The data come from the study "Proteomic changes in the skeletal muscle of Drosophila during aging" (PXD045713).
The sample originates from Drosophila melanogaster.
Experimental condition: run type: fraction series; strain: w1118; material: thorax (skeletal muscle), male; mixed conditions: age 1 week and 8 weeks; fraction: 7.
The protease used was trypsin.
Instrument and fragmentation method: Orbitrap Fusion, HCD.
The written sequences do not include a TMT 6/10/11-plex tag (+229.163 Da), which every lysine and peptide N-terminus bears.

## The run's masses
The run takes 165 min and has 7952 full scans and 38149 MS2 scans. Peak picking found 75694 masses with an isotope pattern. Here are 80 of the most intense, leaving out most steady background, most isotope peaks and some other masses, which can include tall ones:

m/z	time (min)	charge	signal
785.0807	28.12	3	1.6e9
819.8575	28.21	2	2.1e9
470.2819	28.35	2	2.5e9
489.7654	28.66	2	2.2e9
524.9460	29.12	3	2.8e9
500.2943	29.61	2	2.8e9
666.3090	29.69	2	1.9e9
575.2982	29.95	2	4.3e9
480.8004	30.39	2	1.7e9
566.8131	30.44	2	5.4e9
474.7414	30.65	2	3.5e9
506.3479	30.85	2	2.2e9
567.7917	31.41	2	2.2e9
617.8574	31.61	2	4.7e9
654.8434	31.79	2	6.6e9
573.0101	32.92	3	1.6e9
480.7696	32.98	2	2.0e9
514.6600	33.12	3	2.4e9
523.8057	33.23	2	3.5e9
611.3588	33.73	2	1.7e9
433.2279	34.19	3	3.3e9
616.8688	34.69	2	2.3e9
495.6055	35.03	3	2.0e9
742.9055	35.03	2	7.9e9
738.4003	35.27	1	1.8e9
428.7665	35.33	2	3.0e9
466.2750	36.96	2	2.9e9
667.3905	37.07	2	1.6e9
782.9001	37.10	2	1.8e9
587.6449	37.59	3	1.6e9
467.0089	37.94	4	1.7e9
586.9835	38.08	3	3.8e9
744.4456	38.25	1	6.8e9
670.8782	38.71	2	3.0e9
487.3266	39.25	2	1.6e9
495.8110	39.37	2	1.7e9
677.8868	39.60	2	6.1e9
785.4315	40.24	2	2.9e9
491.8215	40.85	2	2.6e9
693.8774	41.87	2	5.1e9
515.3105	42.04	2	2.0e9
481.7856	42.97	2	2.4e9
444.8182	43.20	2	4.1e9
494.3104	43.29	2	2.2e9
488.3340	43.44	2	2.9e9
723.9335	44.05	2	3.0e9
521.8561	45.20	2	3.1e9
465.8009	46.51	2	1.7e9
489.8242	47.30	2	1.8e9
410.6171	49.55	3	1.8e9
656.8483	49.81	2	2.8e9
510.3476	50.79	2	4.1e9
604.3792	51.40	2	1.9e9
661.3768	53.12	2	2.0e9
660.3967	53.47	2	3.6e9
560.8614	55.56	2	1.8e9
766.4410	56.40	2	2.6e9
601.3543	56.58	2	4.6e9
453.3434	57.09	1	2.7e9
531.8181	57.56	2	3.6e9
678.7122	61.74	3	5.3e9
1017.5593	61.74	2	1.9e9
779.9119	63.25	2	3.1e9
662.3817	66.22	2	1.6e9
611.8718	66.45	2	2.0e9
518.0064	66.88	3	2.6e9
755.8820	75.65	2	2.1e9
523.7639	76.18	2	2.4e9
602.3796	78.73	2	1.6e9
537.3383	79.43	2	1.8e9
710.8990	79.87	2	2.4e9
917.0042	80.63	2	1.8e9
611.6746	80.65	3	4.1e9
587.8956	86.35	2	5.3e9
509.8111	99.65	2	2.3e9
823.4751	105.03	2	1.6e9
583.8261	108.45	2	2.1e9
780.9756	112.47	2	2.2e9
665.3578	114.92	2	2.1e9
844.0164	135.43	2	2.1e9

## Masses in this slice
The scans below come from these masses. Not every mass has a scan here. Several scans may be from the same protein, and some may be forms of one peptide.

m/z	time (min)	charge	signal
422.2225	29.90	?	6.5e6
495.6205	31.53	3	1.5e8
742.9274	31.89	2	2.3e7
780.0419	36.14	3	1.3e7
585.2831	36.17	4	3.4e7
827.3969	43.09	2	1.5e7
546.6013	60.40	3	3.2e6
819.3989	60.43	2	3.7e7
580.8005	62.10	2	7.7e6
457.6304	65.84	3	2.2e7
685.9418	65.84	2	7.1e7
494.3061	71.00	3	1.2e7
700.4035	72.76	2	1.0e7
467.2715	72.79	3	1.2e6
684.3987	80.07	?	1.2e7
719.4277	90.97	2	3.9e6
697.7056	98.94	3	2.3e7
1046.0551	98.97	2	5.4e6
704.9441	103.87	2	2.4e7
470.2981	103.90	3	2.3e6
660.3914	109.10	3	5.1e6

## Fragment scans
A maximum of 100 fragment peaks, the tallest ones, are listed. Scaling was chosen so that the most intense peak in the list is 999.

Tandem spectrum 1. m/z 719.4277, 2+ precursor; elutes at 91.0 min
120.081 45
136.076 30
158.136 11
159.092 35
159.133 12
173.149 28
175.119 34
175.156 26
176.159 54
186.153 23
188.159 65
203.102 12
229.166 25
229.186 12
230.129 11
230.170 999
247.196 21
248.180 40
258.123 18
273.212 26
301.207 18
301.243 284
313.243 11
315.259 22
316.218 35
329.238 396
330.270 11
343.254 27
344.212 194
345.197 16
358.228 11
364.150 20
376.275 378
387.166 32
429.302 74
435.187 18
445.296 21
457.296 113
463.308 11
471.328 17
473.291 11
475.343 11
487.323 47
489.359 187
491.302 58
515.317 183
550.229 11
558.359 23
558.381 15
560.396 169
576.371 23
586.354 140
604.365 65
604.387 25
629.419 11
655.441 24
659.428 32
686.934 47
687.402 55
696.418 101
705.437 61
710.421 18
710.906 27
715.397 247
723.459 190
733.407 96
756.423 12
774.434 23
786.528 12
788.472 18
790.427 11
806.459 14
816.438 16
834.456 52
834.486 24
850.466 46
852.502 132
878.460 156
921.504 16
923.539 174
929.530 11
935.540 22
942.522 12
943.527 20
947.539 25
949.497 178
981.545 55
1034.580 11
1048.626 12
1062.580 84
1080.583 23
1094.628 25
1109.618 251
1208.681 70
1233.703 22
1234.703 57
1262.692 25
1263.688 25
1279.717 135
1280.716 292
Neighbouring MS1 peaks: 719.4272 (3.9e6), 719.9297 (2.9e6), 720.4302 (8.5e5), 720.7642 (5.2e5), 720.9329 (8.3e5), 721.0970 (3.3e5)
Candidate peptides:
  VWAEYALK 99%
Protein: Pre-mRNA-processing-splicing factor 8 (Prp8, A1Z8U0)
Labelled peaks:
mz,ion
230.170,whole tag
329.238,b1
376.275,y1
301.243,a1
1109.618,y7
715.397,b4
723.459,y4
489.359,y2
515.317,b2
949.497,b6
923.539,y6
560.396,y3
878.460,b5
586.354,b3
852.502,y5
1062.580,b7
687.402,a4
487.323,a2
850.466,a5
159.092,imm W
387.166,internal-WAE
136.076,imm Y
834.486,y5-18
558.359,a3
364.150,internal-AEY
258.123,internal-WA
710.421,parent-18^2+
435.187,internal-AEYA
921.504,a6
1034.580,a7
550.229,internal-WAEY
230.129,internal-WA-28

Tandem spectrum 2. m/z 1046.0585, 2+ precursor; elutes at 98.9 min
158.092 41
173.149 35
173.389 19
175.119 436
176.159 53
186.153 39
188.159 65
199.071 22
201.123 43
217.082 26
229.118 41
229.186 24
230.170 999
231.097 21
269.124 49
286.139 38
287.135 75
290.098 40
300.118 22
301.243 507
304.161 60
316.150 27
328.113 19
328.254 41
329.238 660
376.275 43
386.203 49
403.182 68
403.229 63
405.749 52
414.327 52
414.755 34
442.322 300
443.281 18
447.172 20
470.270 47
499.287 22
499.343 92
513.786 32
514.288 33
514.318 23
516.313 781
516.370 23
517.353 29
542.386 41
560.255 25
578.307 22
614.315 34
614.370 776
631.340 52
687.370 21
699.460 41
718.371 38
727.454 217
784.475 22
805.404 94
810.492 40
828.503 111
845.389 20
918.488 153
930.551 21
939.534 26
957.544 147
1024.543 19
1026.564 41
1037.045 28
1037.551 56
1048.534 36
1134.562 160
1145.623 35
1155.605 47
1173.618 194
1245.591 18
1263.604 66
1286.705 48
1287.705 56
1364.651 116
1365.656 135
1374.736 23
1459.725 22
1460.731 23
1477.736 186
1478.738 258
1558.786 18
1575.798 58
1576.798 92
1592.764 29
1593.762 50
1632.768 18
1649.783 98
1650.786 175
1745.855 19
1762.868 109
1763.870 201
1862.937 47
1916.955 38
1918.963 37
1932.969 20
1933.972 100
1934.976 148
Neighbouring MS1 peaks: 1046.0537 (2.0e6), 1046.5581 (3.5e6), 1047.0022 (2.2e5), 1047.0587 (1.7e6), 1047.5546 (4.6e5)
Candidate peptides:
  VLGDITESEISSDLVER 99%
Protein: Ubiquitin carboxyl-terminal hydrolase 7 (Usp7, Q9VYQ8)
Labelled peaks:
mz,ion
230.170,whole tag
516.313,y4
614.370,b4
329.238,b1
301.243,a1
175.119,y1
442.322,b2
1478.738,y13 isotope
727.454,b5
1763.870,y16 isotope
1173.618,b9
1477.736,y13
1650.786,y15 isotope
1134.562,y10
918.488,y8
957.544,b7
1365.656,y12 isotope
1364.651,y12
828.503,b6
1762.868,y16
1649.783,y15
805.404,y7
1576.798,b13 isotope
499.343,b3
287.135,y2-17
403.182,internal-ISSD
1263.604,y11
403.229,y3
304.161,y2
1575.798,b13
1287.705,b10 isotope
1037.551,parent-18^2+ isotope
631.340,y5
414.327,a2
1593.762,y14 isotope
386.203,y3-17
1286.705,b10
1155.605,b9-18
201.123,internal-IS
158.092,y1-17
229.118,internal-DI
1026.564,b8-18
699.460,a5
810.492,b6-18
290.098,internal-SSD
286.139,internal-LGD
718.371,y6
1145.623,a9
614.315,y5-17
1592.764,y14
1037.045,parent-18^2+
316.150,internal-SDL
939.534,b7-18
217.082,internal-ES
1460.731,y13-18 isotope
199.071,internal-ES-18
1459.725,y13-18
499.287,y4-17
231.097,internal-TE
447.172,internal-TESE
1745.855,y16-17
1632.768,y15-17
1245.591,y11-18

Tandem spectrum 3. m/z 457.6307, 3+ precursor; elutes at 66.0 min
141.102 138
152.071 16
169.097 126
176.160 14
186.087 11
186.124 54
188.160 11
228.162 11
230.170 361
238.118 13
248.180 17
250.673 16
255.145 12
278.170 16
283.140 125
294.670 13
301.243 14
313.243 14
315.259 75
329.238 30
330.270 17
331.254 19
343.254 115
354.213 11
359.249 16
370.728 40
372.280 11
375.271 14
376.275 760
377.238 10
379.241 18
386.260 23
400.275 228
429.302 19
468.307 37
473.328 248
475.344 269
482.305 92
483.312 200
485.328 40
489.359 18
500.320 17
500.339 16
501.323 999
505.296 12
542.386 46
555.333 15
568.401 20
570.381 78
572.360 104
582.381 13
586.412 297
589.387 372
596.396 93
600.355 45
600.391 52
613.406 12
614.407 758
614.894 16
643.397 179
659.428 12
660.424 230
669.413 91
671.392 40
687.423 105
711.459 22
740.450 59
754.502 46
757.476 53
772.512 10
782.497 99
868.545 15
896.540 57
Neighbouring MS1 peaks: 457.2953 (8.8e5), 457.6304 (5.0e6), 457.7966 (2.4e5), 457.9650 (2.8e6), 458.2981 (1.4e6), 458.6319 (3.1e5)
Candidate peptides:
  IGTLPANVK 99%
Protein: Neurochondrin homolog (Neurochondrin, Q9VI25)
Labelled peaks:
mz,ion
501.323,b3
376.275,y1
614.407,b4
589.387,y3
230.170,whole tag
586.412,a4
475.344,y2
473.328,a3
660.424,y4
400.275,b2
483.312,b3-18
643.397,y4-17
141.102,internal-PA-28
169.097,internal-PA
283.140,internal-PAN
343.254,b1
572.360,y3-17
782.497,b6
596.396,b4-18
315.259,a1
740.450,y5-17
896.540,b7
757.476,y5
754.502,a6
370.728,y5-17^2+
711.459,b5
379.241,y5^2+
359.249,y1-17
868.545,a7
372.280,a2
186.087,internal-AN

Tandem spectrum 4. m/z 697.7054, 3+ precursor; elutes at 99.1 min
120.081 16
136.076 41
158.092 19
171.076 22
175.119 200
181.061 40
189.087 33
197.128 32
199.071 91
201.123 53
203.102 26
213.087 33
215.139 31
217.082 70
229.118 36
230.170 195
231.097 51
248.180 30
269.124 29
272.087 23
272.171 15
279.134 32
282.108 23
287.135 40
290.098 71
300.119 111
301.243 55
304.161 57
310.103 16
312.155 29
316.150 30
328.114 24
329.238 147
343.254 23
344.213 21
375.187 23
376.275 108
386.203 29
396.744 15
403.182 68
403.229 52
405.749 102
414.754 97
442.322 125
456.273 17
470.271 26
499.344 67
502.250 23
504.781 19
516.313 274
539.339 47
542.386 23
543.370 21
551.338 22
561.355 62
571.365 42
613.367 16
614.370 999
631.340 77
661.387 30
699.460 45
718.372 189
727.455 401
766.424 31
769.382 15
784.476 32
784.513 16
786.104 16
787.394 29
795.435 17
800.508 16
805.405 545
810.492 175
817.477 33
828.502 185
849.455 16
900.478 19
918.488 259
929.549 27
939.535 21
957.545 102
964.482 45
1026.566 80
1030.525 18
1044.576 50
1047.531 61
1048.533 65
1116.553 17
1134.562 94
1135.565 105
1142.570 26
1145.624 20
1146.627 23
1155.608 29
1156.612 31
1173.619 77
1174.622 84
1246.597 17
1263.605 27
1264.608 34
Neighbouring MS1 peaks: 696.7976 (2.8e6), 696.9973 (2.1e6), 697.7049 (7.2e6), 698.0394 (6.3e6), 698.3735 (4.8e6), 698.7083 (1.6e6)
The same neutral mass as scan 2, at another charge and at about the same time. The peaks in common include scan 2's y3, y4, y5, y6, y7, y8, y10 and y11.
Candidate peptides:
  VLGDITESEISSDLVER 99%
Protein: Ubiquitin carboxyl-terminal hydrolase 7 (Usp7, Q9VYQ8)
Labelled peaks:
mz,ion
614.370,b4
805.405,y7
727.455,b5
516.313,y4
918.488,y8
175.119,y1
230.170,whole tag
718.372,y6
828.502,b6
810.492,b6-18
329.238,b1
442.322,b2
1135.565,y10 isotope
957.545,b7
1134.562,y10
199.071,internal-ES-18
1174.622,b9 isotope
1026.566,b8-18
1173.619,b9
631.340,y5
290.098,internal-SSD
217.082,internal-ES
403.182,internal-ISSD
499.344,b3
1048.533,y9 isotope
1047.531,y9
304.161,y2
301.243,a1
201.123,internal-IS
403.229,y3
231.097,internal-TE
1044.576,b8
699.460,a5
287.135,y2-17
229.118,internal-DI
1264.608,y11 isotope
189.087,internal-ES-28
213.087,internal-TE-18
197.128,internal-IT-18
1156.612,b9-18 isotope
215.139,internal-IT
316.150,internal-SDL
787.394,y7-18
386.203,y3-17
1155.608,b9-18
929.549,a7
1263.605,y11
203.102,internal-TE-28
272.087,internal-SSD-18
1146.627,a9 isotope
939.535,b7-18
1145.624,a9
900.478,y8-18
158.092,y1-17
1116.553,y10-18
800.508,a6

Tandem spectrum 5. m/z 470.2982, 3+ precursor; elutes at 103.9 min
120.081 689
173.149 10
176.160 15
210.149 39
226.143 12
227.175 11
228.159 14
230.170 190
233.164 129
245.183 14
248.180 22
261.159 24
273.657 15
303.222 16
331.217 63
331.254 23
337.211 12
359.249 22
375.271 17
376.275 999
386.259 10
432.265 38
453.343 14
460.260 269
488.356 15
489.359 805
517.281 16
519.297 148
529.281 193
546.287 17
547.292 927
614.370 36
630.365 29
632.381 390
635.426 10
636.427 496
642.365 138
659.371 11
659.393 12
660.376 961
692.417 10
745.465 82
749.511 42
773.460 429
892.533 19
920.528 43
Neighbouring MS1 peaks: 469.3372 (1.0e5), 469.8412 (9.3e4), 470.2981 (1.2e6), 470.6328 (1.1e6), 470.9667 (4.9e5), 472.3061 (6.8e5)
Candidate peptides:
  TESLLFLK 99%
Protein: Ubiquitin carboxyl-terminal hydrolase 7 (Usp7, Q9VYQ8)
Labelled peaks:
mz,ion
376.275,y1
660.376,b4
547.292,b3
489.359,y2
120.081,imm F
636.427,y3
773.460,b5
632.381,a4
460.260,b2
529.281,b3-18
230.170,whole tag
519.297,a3
642.365,b4-18
233.164,internal-LF-28
745.465,a5
331.217,b1
920.528,b6
749.511,y4
432.265,a2
261.159,internal-LF
359.249,y1-17
892.533,a6
303.222,a1
245.183,y2^2+
227.175,internal-LL

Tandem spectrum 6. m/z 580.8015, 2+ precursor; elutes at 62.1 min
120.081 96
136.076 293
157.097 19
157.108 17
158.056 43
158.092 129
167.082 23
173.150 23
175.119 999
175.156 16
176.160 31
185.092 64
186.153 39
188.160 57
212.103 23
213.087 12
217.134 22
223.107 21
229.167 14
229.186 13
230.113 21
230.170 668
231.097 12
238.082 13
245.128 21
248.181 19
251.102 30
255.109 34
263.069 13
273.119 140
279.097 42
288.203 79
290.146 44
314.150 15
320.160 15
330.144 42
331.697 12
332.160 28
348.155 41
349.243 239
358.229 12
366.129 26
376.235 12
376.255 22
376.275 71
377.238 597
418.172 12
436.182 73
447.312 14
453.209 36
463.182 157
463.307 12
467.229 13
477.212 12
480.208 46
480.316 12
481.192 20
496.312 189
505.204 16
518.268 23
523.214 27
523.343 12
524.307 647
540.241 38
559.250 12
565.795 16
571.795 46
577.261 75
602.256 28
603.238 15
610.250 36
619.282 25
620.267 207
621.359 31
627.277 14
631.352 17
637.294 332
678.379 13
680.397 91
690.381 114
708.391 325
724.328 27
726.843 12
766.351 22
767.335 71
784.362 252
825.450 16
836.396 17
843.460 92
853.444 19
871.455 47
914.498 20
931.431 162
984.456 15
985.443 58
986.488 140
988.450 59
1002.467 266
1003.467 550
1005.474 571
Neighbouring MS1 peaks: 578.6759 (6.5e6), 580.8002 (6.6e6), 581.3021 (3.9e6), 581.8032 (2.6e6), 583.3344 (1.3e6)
Candidate peptides:
  FFPSYDR 99%
Protein: Trans-1,2-dihydrobenzene-1,2-diol dehydrogenase (BVRA, M9PE54)
Labelled peaks:
mz,ion
175.119,y1
230.170,whole tag
524.307,b2
377.238,b1
637.294,y5
708.391,b4
136.076,imm Y
784.362,y6
349.243,a1
620.267,y5-17
496.312,a2
463.182,internal-PSYD
986.488,b6
273.119,y2-17
158.092,y1-17
690.381,b4-18
120.081,imm F
843.460,a5
680.397,a4
436.182,y3-17
767.335,y6-17
185.092,internal-PS
871.455,b5
571.795,parent-18^2+
290.146,y2
330.144,internal-PSY-18
279.097,internal-YD
348.155,internal-PSY
540.241,y4
453.209,y3
621.359,b3
251.102,internal-SY
332.160,internal-FPS
523.214,y4-17
366.129,internal-SYD
619.282,y5-18
167.082,internal-PS-18
217.134,internal-FP-28
766.351,y6-18
245.128,internal-FP
223.107,internal-SY-28
853.444,b5-18
157.097,internal-PS-28
157.108,y1-18
314.150,internal-FPS-18

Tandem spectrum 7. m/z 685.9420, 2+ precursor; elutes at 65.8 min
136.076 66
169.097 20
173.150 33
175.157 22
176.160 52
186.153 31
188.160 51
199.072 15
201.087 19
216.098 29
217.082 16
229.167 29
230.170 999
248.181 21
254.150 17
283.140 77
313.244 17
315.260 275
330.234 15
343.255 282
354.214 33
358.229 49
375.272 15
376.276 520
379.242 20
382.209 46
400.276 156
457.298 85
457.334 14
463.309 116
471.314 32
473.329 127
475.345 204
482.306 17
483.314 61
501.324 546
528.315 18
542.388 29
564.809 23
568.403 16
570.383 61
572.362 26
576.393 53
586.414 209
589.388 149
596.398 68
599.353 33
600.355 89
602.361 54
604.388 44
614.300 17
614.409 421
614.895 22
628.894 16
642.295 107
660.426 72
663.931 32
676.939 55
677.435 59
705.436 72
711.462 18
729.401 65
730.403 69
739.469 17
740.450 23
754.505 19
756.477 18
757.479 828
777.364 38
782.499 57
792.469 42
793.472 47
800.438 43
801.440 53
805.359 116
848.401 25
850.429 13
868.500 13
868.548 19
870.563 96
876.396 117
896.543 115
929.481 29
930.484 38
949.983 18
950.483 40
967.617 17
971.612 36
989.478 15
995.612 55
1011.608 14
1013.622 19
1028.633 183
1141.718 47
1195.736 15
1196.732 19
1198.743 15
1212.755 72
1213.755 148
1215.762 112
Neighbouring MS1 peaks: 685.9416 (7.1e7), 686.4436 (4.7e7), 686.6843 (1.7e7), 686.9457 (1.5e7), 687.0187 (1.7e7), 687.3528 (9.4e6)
The same neutral mass as scan 3, in a different charge state and at about the same time. Shared peaks include scan 3's b6, b7, y1, y2, y3, y4, y5 and y5^2+.
Candidate peptides:
  IGTLPANVK 99%
Protein: Neurochondrin homolog (Neurochondrin, Q9VI25)
Labelled peaks:
mz,ion
230.170,whole tag
757.479,y5
501.324,b3
376.276,y1
614.409,b4
343.255,b1
315.260,a1
586.414,a4
475.345,y2
1028.633,y8
400.276,b2
589.388,y3
473.329,a3
896.543,b7
870.563,y6
283.140,internal-PAN
660.426,y4
596.398,b4-18
483.314,b3-18
677.435,parent-17^2+
782.499,b6
995.612,b8
676.939,parent-18^2+
382.209,internal-PANV
971.612,y7
572.362,y3-17
740.450,y5-17
169.097,internal-PA
379.242,y5^2+
868.548,a7
754.505,a6
711.462,b5
967.617,a8
457.334,y2-18
1011.608,y8-17

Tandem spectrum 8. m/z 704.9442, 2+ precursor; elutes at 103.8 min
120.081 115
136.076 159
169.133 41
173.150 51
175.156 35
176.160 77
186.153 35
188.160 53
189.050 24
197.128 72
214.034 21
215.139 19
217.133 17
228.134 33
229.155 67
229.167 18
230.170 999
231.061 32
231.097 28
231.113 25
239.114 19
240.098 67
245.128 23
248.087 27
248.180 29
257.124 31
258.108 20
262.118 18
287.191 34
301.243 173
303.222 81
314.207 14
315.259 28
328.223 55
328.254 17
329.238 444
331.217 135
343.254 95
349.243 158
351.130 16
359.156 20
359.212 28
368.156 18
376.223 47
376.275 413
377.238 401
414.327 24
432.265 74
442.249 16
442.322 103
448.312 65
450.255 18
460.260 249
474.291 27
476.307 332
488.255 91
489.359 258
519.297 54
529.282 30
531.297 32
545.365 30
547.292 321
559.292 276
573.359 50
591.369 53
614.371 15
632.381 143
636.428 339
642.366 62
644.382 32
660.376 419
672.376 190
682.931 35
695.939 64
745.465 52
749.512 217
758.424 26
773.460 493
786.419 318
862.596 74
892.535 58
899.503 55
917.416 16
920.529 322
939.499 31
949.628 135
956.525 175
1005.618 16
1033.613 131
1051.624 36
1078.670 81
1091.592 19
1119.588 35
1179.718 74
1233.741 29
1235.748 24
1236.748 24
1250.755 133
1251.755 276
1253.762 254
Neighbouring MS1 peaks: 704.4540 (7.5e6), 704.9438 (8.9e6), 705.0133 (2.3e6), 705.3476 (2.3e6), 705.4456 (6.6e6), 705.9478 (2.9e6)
Same neutral mass as scan 5, in a different charge state and at about the same time. Shared peaks include scan 5's b3, b4, b5, b6, y1, y2, y3 and y4.
Candidate peptides:
  TESLLFLK 99%
Protein: Ubiquitin carboxyl-terminal hydrolase 7 (Usp7, Q9VYQ8)
Labelled peaks:
mz,ion
230.170,whole tag
773.460,b5
660.376,b4
376.275,y1
636.428,y3
920.529,b6
547.292,b3
489.359,y2
460.260,b2
749.512,y4
632.381,a4
949.628,y6
331.217,b1
1033.613,b7
120.081,imm F
1078.670,y7
303.222,a1
432.265,a2
862.596,y5
695.939,parent-18^2+
642.366,b4-18
892.535,a6
519.297,a3
745.465,a5
529.282,b3-18
1005.618,a7
442.249,b2-18
314.207,internal-SLL

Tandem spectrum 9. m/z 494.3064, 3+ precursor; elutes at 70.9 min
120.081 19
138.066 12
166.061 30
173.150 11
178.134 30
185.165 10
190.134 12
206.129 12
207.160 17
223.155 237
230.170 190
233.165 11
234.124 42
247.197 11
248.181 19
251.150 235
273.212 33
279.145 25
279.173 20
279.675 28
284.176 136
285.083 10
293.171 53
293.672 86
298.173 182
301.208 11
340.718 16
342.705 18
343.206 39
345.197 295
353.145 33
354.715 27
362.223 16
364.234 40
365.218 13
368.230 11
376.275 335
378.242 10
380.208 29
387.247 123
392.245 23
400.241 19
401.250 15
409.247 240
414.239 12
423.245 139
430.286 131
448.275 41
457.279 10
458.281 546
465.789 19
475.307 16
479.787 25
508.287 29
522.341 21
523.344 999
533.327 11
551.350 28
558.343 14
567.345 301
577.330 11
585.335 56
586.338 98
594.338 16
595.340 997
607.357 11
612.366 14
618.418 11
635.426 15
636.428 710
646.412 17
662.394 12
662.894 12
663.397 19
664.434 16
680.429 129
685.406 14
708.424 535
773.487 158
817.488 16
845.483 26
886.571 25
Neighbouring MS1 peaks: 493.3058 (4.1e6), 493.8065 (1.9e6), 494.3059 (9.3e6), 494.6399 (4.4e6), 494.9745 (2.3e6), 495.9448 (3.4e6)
Candidate peptides:
  DLHLHLFK 99%
Protein: Fermitin 2 (Fit2, Q9VVD2)
Labelled peaks:
mz,ion
523.344,y2
595.340,b3
636.428,y3
458.281,b2
708.424,b4
376.275,y1
567.345,a3
345.197,b1
223.155,internal-LH-28
251.150,internal-LH
230.170,whole tag
298.173,b3^2+
773.487,y4
423.245,b5^2+
430.286,a2
680.429,a4
387.247,y4^2+
364.234,internal-LHL
354.715,b4^2+
845.483,b5
479.787,b6^2+
886.571,y5
120.081,imm F
817.488,a5
414.239,b5-18^2+
618.418,y3-18
577.330,b3-18

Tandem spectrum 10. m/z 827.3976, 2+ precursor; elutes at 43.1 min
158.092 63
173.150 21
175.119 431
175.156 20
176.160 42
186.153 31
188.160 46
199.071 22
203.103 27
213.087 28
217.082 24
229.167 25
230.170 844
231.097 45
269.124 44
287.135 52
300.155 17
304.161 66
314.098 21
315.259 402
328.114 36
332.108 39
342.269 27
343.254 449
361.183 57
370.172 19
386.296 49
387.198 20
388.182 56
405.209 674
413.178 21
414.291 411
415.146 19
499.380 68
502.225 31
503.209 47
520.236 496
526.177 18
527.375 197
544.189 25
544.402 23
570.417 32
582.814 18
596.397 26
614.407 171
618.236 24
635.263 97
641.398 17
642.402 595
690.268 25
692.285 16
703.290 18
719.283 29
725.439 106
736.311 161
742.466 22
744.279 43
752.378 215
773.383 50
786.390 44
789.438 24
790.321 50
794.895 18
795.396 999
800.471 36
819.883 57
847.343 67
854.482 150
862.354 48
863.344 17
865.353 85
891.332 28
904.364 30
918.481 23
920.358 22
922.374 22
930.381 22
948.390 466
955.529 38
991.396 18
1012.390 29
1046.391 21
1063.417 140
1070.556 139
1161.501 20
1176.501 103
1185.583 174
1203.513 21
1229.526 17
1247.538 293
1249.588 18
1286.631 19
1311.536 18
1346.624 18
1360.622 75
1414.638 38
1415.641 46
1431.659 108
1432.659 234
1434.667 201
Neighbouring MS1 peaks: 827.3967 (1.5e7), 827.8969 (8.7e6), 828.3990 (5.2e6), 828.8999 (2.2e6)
Candidate peptides:
  IALDM[Oxidation]ETDDTER 99%
Protein: Neurochondrin homolog (Neurochondrin, Q9VI25)
Labelled peaks:
mz,ion
795.396,parent-64^2+
230.170,whole tag
405.209,y3
642.402,b4
520.236,y4
948.390,y8-64
343.254,b1
175.119,y1
414.291,b2
315.259,a1
1247.538,y11-64
527.375,b3
1185.583,b9-64
614.407,a4
736.311,y6
854.482,b6-64
1063.417,y9-64
1070.556,b8-64
725.439,b5-64
1176.501,y10-64
635.263,y5
865.353,y7
499.380,a3
847.343,y7-18
304.161,y2
158.092,y1-17
388.182,y3-17
287.135,y2-17
386.296,a2
503.209,y4-17
231.097,internal-ET
332.108,internal-TDD
955.529,b7-64
502.225,y4-18
719.283,y6-17
1012.390,y8
213.087,internal-ET-18
203.103,internal-ET-28
618.236,y5-17
789.438,b5
217.082,internal-TD
918.481,b6
199.071,internal-TD-18
314.098,internal-TDD-18
387.198,y3-18
1286.631,b10-64
1249.588,b9
1311.536,y11
300.155,internal-ALD

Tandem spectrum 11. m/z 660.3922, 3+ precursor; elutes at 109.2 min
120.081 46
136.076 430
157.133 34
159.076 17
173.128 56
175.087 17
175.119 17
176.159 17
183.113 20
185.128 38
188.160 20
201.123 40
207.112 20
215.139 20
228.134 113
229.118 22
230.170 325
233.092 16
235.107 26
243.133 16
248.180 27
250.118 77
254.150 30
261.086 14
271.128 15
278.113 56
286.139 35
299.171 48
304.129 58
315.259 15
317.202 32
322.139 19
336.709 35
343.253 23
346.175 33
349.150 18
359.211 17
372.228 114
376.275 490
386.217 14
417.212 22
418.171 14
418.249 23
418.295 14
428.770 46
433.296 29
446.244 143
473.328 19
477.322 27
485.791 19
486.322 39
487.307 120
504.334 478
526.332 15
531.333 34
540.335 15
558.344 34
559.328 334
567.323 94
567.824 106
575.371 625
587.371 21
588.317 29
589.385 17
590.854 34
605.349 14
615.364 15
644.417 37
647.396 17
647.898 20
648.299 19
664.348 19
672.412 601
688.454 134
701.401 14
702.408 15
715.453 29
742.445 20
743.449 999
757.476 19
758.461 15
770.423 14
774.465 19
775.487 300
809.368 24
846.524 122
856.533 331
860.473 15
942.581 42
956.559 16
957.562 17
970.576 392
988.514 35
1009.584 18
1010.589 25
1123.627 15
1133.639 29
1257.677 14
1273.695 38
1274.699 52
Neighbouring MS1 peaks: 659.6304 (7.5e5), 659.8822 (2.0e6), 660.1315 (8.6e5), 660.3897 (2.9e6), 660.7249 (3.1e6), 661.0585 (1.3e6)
Candidate peptides:
  SELLALNYASLAQK 99%
Protein: Acyl-coenzyme A oxidase (CG17544, Q95TH0)
Labelled peaks:
mz,ion
743.449,b5
575.371,y3
672.412,b4
376.275,y1
504.334,y2
136.076,imm Y
970.576,b7
559.328,b3
856.533,b6
230.170,whole tag
775.487,y5
446.244,b2
688.454,y4
846.524,y6
487.307,y2-17
228.134,internal-LN
250.118,internal-NY-28
304.129,internal-YAS-18
173.128,internal-SL-28
278.113,internal-NY
1274.699,b10-18 isotope
299.171,internal-ALN
942.581,a7
201.123,internal-SL
486.322,y2-18
185.128,internal-LA
1273.695,b10-18
644.417,a4
531.333,a3
558.344,y3-17
157.133,internal-LA-28
317.202,b1
1133.639,b8
715.453,a5
235.107,internal-YA
418.249,a2
207.112,internal-YA-28
183.113,internal-SL-18
215.139,internal-EL-28
322.139,internal-YAS
757.476,y5-18
349.150,internal-NYA
1009.584,y7
159.076,internal-AS
243.133,internal-EL
702.408,y11-17^2+
1123.627,y8
758.461,y5-17

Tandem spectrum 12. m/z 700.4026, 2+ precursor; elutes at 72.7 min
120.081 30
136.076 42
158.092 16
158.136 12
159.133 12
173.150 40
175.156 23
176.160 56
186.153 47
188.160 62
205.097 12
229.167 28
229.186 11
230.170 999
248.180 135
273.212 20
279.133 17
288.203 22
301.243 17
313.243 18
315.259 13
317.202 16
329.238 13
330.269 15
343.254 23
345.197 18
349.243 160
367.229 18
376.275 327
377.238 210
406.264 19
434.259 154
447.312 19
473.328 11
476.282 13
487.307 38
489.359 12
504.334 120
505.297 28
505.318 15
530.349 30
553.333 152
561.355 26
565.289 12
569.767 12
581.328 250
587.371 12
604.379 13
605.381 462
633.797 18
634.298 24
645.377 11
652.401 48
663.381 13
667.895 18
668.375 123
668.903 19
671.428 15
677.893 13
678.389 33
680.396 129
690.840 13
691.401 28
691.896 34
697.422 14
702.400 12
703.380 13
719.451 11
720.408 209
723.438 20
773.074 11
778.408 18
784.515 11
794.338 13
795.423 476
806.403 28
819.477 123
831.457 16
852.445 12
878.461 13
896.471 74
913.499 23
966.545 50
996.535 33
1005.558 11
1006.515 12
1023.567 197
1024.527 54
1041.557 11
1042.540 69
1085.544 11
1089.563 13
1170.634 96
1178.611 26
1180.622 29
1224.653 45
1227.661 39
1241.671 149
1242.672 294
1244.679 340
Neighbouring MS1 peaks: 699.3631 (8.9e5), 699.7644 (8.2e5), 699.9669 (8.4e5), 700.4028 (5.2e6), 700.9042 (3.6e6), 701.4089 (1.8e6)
Candidate peptides:
  FGFVDTQK 99%
Protein: Pre-mRNA-processing-splicing factor 8 (Prp8, A1Z8U0)
Labelled peaks:
mz,ion
230.170,whole tag
795.423,b5
605.381,y3
376.275,y1
581.328,b3
377.238,b1
720.408,y4
1023.567,y7
349.243,a1
434.259,b2
553.333,a3
680.396,b4
819.477,y5
504.334,y2
896.471,b6
1024.527,b7
966.545,y6
652.401,a4
487.307,y2-17
691.896,parent-17^2+
996.535,a7
120.081,imm F
691.401,parent-18^2+
406.264,a2
878.461,b6-18
703.380,y4-17
702.400,y4-18
1006.515,b7-18
587.371,y3-18
205.097,internal-GF
1005.558,y7-18

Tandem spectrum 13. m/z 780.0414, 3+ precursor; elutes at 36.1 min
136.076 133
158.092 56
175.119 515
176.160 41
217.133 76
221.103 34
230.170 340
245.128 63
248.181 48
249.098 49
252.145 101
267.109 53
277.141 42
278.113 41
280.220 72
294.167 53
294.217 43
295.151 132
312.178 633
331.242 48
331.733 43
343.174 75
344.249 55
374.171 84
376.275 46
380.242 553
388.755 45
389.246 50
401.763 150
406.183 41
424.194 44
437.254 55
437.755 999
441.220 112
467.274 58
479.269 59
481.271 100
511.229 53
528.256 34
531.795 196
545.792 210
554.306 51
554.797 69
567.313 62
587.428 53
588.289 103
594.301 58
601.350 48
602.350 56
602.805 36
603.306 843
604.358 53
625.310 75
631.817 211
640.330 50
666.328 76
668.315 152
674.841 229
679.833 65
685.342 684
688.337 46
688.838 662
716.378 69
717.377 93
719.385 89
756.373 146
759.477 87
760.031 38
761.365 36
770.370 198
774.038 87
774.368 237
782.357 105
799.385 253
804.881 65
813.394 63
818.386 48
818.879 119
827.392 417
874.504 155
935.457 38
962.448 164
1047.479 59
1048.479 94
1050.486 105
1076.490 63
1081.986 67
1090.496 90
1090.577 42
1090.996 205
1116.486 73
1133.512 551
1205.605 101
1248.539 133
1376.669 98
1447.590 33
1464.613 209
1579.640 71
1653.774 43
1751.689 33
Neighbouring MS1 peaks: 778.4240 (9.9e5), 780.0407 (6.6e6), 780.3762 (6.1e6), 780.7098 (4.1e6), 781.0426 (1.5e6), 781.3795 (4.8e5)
Candidate peptides:
  KGDDSEDGNYNPFEHR 99%
Protein: Uncharacterized protein, isoform G (coch, M9PEU1)
Labelled peaks:
mz,ion
437.755,b4^2+
603.306,b7^2+
685.342,y5
688.838,b9^2+
312.178,y2
380.242,b3^2+
1133.512,y9
175.119,y1
827.392,b11^2+
230.170,whole tag
799.385,y6
774.368,parent-17^3+
631.817,b8^2+
545.792,b6^2+
1464.613,y12
770.370,b10^2+
962.448,y7
874.504,b4
668.315,y5-17
136.076,imm Y
1248.539,y10
295.151,y2-17
818.879,b11-17^2+
441.220,y3
782.357,y6-17
588.289,y4
1205.605,b7
481.271,b5^2+
1376.669,b9
759.477,b3
774.038,parent-18^3+
374.171,internal-PFE
217.133,internal-PF-28
343.174,y5^2+
1116.486,y9-17
1579.640,y13
679.833,b9-18^2+
245.128,internal-PF
1076.490,y8
594.301,b7-18^2+
158.092,y1-17
294.167,y2-18
587.428,b1
267.109,internal-EH
511.229,internal-PFEH
249.098,internal-EH-18
818.386,b11-18^2+
424.194,y3-17
294.217,b1^2+
1653.774,b11
1090.577,b6
278.113,internal-NY
761.365,b10-18^2+
1751.689,y15
1447.590,y12-17

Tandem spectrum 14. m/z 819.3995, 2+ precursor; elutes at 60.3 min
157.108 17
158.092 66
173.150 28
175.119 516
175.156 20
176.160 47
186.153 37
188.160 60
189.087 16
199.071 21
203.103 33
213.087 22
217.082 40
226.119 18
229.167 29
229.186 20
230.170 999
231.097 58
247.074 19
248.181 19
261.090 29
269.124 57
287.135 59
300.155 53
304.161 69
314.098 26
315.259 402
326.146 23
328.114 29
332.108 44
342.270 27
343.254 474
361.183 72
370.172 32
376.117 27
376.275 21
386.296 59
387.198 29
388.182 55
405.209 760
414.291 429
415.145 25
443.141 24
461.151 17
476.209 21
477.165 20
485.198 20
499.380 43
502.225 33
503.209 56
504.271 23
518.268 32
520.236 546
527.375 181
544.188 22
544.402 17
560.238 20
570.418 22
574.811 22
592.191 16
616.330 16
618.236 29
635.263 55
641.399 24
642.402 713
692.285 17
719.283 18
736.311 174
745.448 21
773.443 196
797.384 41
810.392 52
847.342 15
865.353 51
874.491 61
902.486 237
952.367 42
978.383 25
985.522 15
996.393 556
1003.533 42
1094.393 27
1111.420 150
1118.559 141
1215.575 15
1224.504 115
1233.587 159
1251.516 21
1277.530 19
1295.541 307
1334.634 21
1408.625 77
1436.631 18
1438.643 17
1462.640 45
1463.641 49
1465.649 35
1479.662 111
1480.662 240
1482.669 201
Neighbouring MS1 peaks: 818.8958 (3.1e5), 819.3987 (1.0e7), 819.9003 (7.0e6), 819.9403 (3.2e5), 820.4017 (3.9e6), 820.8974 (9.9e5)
Relative to scan 10, this peptide measures about 16.00 Da lighter. The peaks in common include scan 10's b4, y1, y2, y3, y4, y5, y6 and y7. Shifted by that mass: scan 10's b5 to 773.443, b6 to 902.486, b9 to 1233.587, y8 to 996.393, y11 to 1295.541.
Candidate peptides:
  IALDMETDDTER 99%
Protein: Neurochondrin homolog (Neurochondrin, Q9VI25)
Labelled peaks:
mz,ion
230.170,whole tag
405.209,y3
642.402,b4
996.393,y8
520.236,y4
175.119,y1
343.254,b1
414.291,b2
315.259,a1
1295.541,y11
902.486,b6
773.443,b5
527.375,b3
736.311,y6
1233.587,b9
1111.420,y9
1118.559,b8
1224.504,y10
304.161,y2
158.092,y1-17
874.491,a6
287.135,y2-17
386.296,a2
231.097,internal-ET
503.209,y4-17
635.263,y5
388.182,y3-17
300.155,internal-ALD
810.392,parent-18^2+
865.353,y7
332.108,internal-TDD
499.380,a3
1003.533,b7
217.082,internal-TD
203.103,internal-ET-28
502.225,y4-18
261.090,internal-ME
618.236,y5-17
387.198,y3-18
376.117,internal-DME
1094.393,y9-17
314.098,internal-TDD-18
978.383,y8-18
213.087,internal-ET-18
745.448,a5
199.071,internal-TD-18
1334.634,b10
477.165,internal-DMET
1277.530,y11-18
247.074,internal-DM
719.283,y6-17
461.151,internal-ETDD
157.108,y1-18
189.087,internal-TD-28
985.522,b7-18
1215.575,b9-18
847.342,y7-18

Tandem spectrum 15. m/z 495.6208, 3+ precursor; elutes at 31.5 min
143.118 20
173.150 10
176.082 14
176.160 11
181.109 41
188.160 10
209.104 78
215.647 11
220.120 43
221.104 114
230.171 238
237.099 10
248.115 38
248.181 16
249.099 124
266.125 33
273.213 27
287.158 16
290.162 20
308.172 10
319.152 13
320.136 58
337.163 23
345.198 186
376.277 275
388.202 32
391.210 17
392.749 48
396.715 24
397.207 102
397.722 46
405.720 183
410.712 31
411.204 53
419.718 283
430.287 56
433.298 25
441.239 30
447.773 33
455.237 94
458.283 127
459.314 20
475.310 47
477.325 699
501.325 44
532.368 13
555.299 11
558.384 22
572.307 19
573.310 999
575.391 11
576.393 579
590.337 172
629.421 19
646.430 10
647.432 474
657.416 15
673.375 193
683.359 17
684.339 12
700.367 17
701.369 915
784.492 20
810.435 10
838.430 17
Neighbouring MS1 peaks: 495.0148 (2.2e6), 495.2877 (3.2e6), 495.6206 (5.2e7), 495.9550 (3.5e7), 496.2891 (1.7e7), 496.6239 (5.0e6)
Candidate peptides:
  DIDQHAVTK 99%
Protein: Small ribosomal subunit protein eS19A (RpS19a, P39018)
Labelled peaks:
mz,ion
573.310,b3
701.369,b4
477.325,y2
576.393,y3
647.432,y4
419.718,b5^2+
376.277,y1
230.171,whole tag
673.375,a4
345.198,b1
458.283,b2
455.237,b6^2+
209.104,internal-HA
430.287,a2
411.204,b5-17^2+
392.749,y5^2+
181.109,internal-HA-28
266.125,internal-QH
447.773,y6-18^2+
410.712,b5-18^2+
337.163,internal-QHA
558.384,y3-18
459.314,y2-18
784.492,y5
629.421,y4-18
838.430,b5
683.359,b4-18
684.339,b4-17
555.299,b8^2+
810.435,a5
308.172,internal-HAV

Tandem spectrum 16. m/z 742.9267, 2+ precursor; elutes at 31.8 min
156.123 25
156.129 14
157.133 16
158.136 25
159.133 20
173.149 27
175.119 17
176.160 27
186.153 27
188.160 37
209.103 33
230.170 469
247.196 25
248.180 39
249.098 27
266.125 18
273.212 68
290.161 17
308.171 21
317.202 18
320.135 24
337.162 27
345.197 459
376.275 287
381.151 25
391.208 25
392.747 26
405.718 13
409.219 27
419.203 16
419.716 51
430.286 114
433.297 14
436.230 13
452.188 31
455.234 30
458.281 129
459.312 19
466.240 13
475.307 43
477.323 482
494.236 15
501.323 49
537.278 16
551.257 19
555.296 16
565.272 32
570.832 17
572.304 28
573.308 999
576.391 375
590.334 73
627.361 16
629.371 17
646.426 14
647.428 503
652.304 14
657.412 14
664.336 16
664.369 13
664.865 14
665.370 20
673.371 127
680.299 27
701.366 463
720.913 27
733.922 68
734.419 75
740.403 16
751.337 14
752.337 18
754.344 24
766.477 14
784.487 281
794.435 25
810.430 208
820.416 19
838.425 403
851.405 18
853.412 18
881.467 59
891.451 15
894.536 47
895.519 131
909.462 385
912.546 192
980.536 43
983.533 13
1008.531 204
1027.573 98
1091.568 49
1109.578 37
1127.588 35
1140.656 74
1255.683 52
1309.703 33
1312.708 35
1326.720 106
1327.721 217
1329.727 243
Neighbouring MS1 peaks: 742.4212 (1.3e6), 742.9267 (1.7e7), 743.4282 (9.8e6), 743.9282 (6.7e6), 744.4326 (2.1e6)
The same neutral mass as scan 15, at another charge and at about the same time. Shared peaks include scan 15's b6^2+, b8^2+, y1, y2, y3, y4, y5 and y5^2+.
Candidate peptides:
  DIDQHAVTK 99%
Protein: Small ribosomal subunit protein eS19A (RpS19a, P39018)
Labelled peaks:
mz,ion
573.308,b3
647.428,y4
477.323,y2
230.170,whole tag
701.366,b4
345.197,b1
838.425,b5
909.462,b6
576.391,y3
376.275,y1
784.487,y5
810.430,a5
1008.531,b7
912.546,y6
895.519,y6-17
458.281,b2
673.371,a4
430.286,a2
1027.573,y7
734.419,parent-17^2+
1140.656,y8
733.922,parent-18^2+
881.467,a6
419.716,b5^2+
1091.568,b8-18
894.536,y6-18
980.536,a7
1109.578,b8
209.103,internal-HA
452.188,internal-DQHA
455.234,b6^2+
409.219,internal-HAVT
337.162,internal-QHA
392.747,y5^2+
381.151,internal-DQH
308.171,internal-HAV
459.312,y2-18
820.416,b5-18
266.125,internal-QH
317.202,a1
570.832,y8^2+
555.296,b8^2+
494.236,internal-IDQH
891.451,b6-18
766.477,y5-18
436.230,internal-QHAV

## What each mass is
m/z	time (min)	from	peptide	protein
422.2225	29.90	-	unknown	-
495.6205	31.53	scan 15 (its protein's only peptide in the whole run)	DIDQHAVTK	RpS19a (rests on one peptide)
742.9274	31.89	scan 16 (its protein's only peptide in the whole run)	DIDQHAVTK	RpS19a (rests on one peptide)
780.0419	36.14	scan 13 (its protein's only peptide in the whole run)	KGDDSEDGNYNPFEHR	coch (rests on one peptide)
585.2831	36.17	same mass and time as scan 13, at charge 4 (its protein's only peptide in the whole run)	KGDDSEDGNYNPFEHR	coch (rests on one peptide)
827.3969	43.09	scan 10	IALDM[Oxidation]ETDDTER	Neurochondrin
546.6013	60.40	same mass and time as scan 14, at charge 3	IALDMETDDTER	Neurochondrin
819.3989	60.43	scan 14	IALDMETDDTER	Neurochondrin
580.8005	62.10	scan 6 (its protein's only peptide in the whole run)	FFPSYDR	BVRA (rests on one peptide)
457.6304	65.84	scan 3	IGTLPANVK	Neurochondrin
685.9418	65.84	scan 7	IGTLPANVK	Neurochondrin
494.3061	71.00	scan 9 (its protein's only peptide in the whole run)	DLHLHLFK	Fit2 (rests on one peptide)
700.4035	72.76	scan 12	FGFVDTQK	Prp8
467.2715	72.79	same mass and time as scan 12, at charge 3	FGFVDTQK	Prp8
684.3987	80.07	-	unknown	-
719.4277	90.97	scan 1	VWAEYALK	Prp8
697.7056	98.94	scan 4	VLGDITESEISSDLVER	Usp7
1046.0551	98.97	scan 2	VLGDITESEISSDLVER	Usp7
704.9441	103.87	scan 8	TESLLFLK	Usp7
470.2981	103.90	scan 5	TESLLFLK	Usp7
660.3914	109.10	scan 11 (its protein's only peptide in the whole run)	SELLALNYASLAQK	Acyl-coenzyme A oxidase (Q95TH0) (rests on one peptide)

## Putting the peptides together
- Scans 1 and 12: 2 peptides of Pre-mRNA-processing-splicing factor 8 (Prp8, A1Z8U0). These scans cover residues 111-118 and 1445-1452 of its 2396 residues.
- Scans 2, 4, 5 and 8: 2 peptides of Ubiquitin carboxyl-terminal hydrolase 7 (Usp7, Q9VYQ8). These scans cover residues 554-570 and 705-712 of its 1129 residues.
- Scans 3, 7, 10 and 14: 2 peptides of Neurochondrin homolog (Neurochondrin, Q9VI25). These scans cover residues 197-208 and 670-678 of its 723 residues.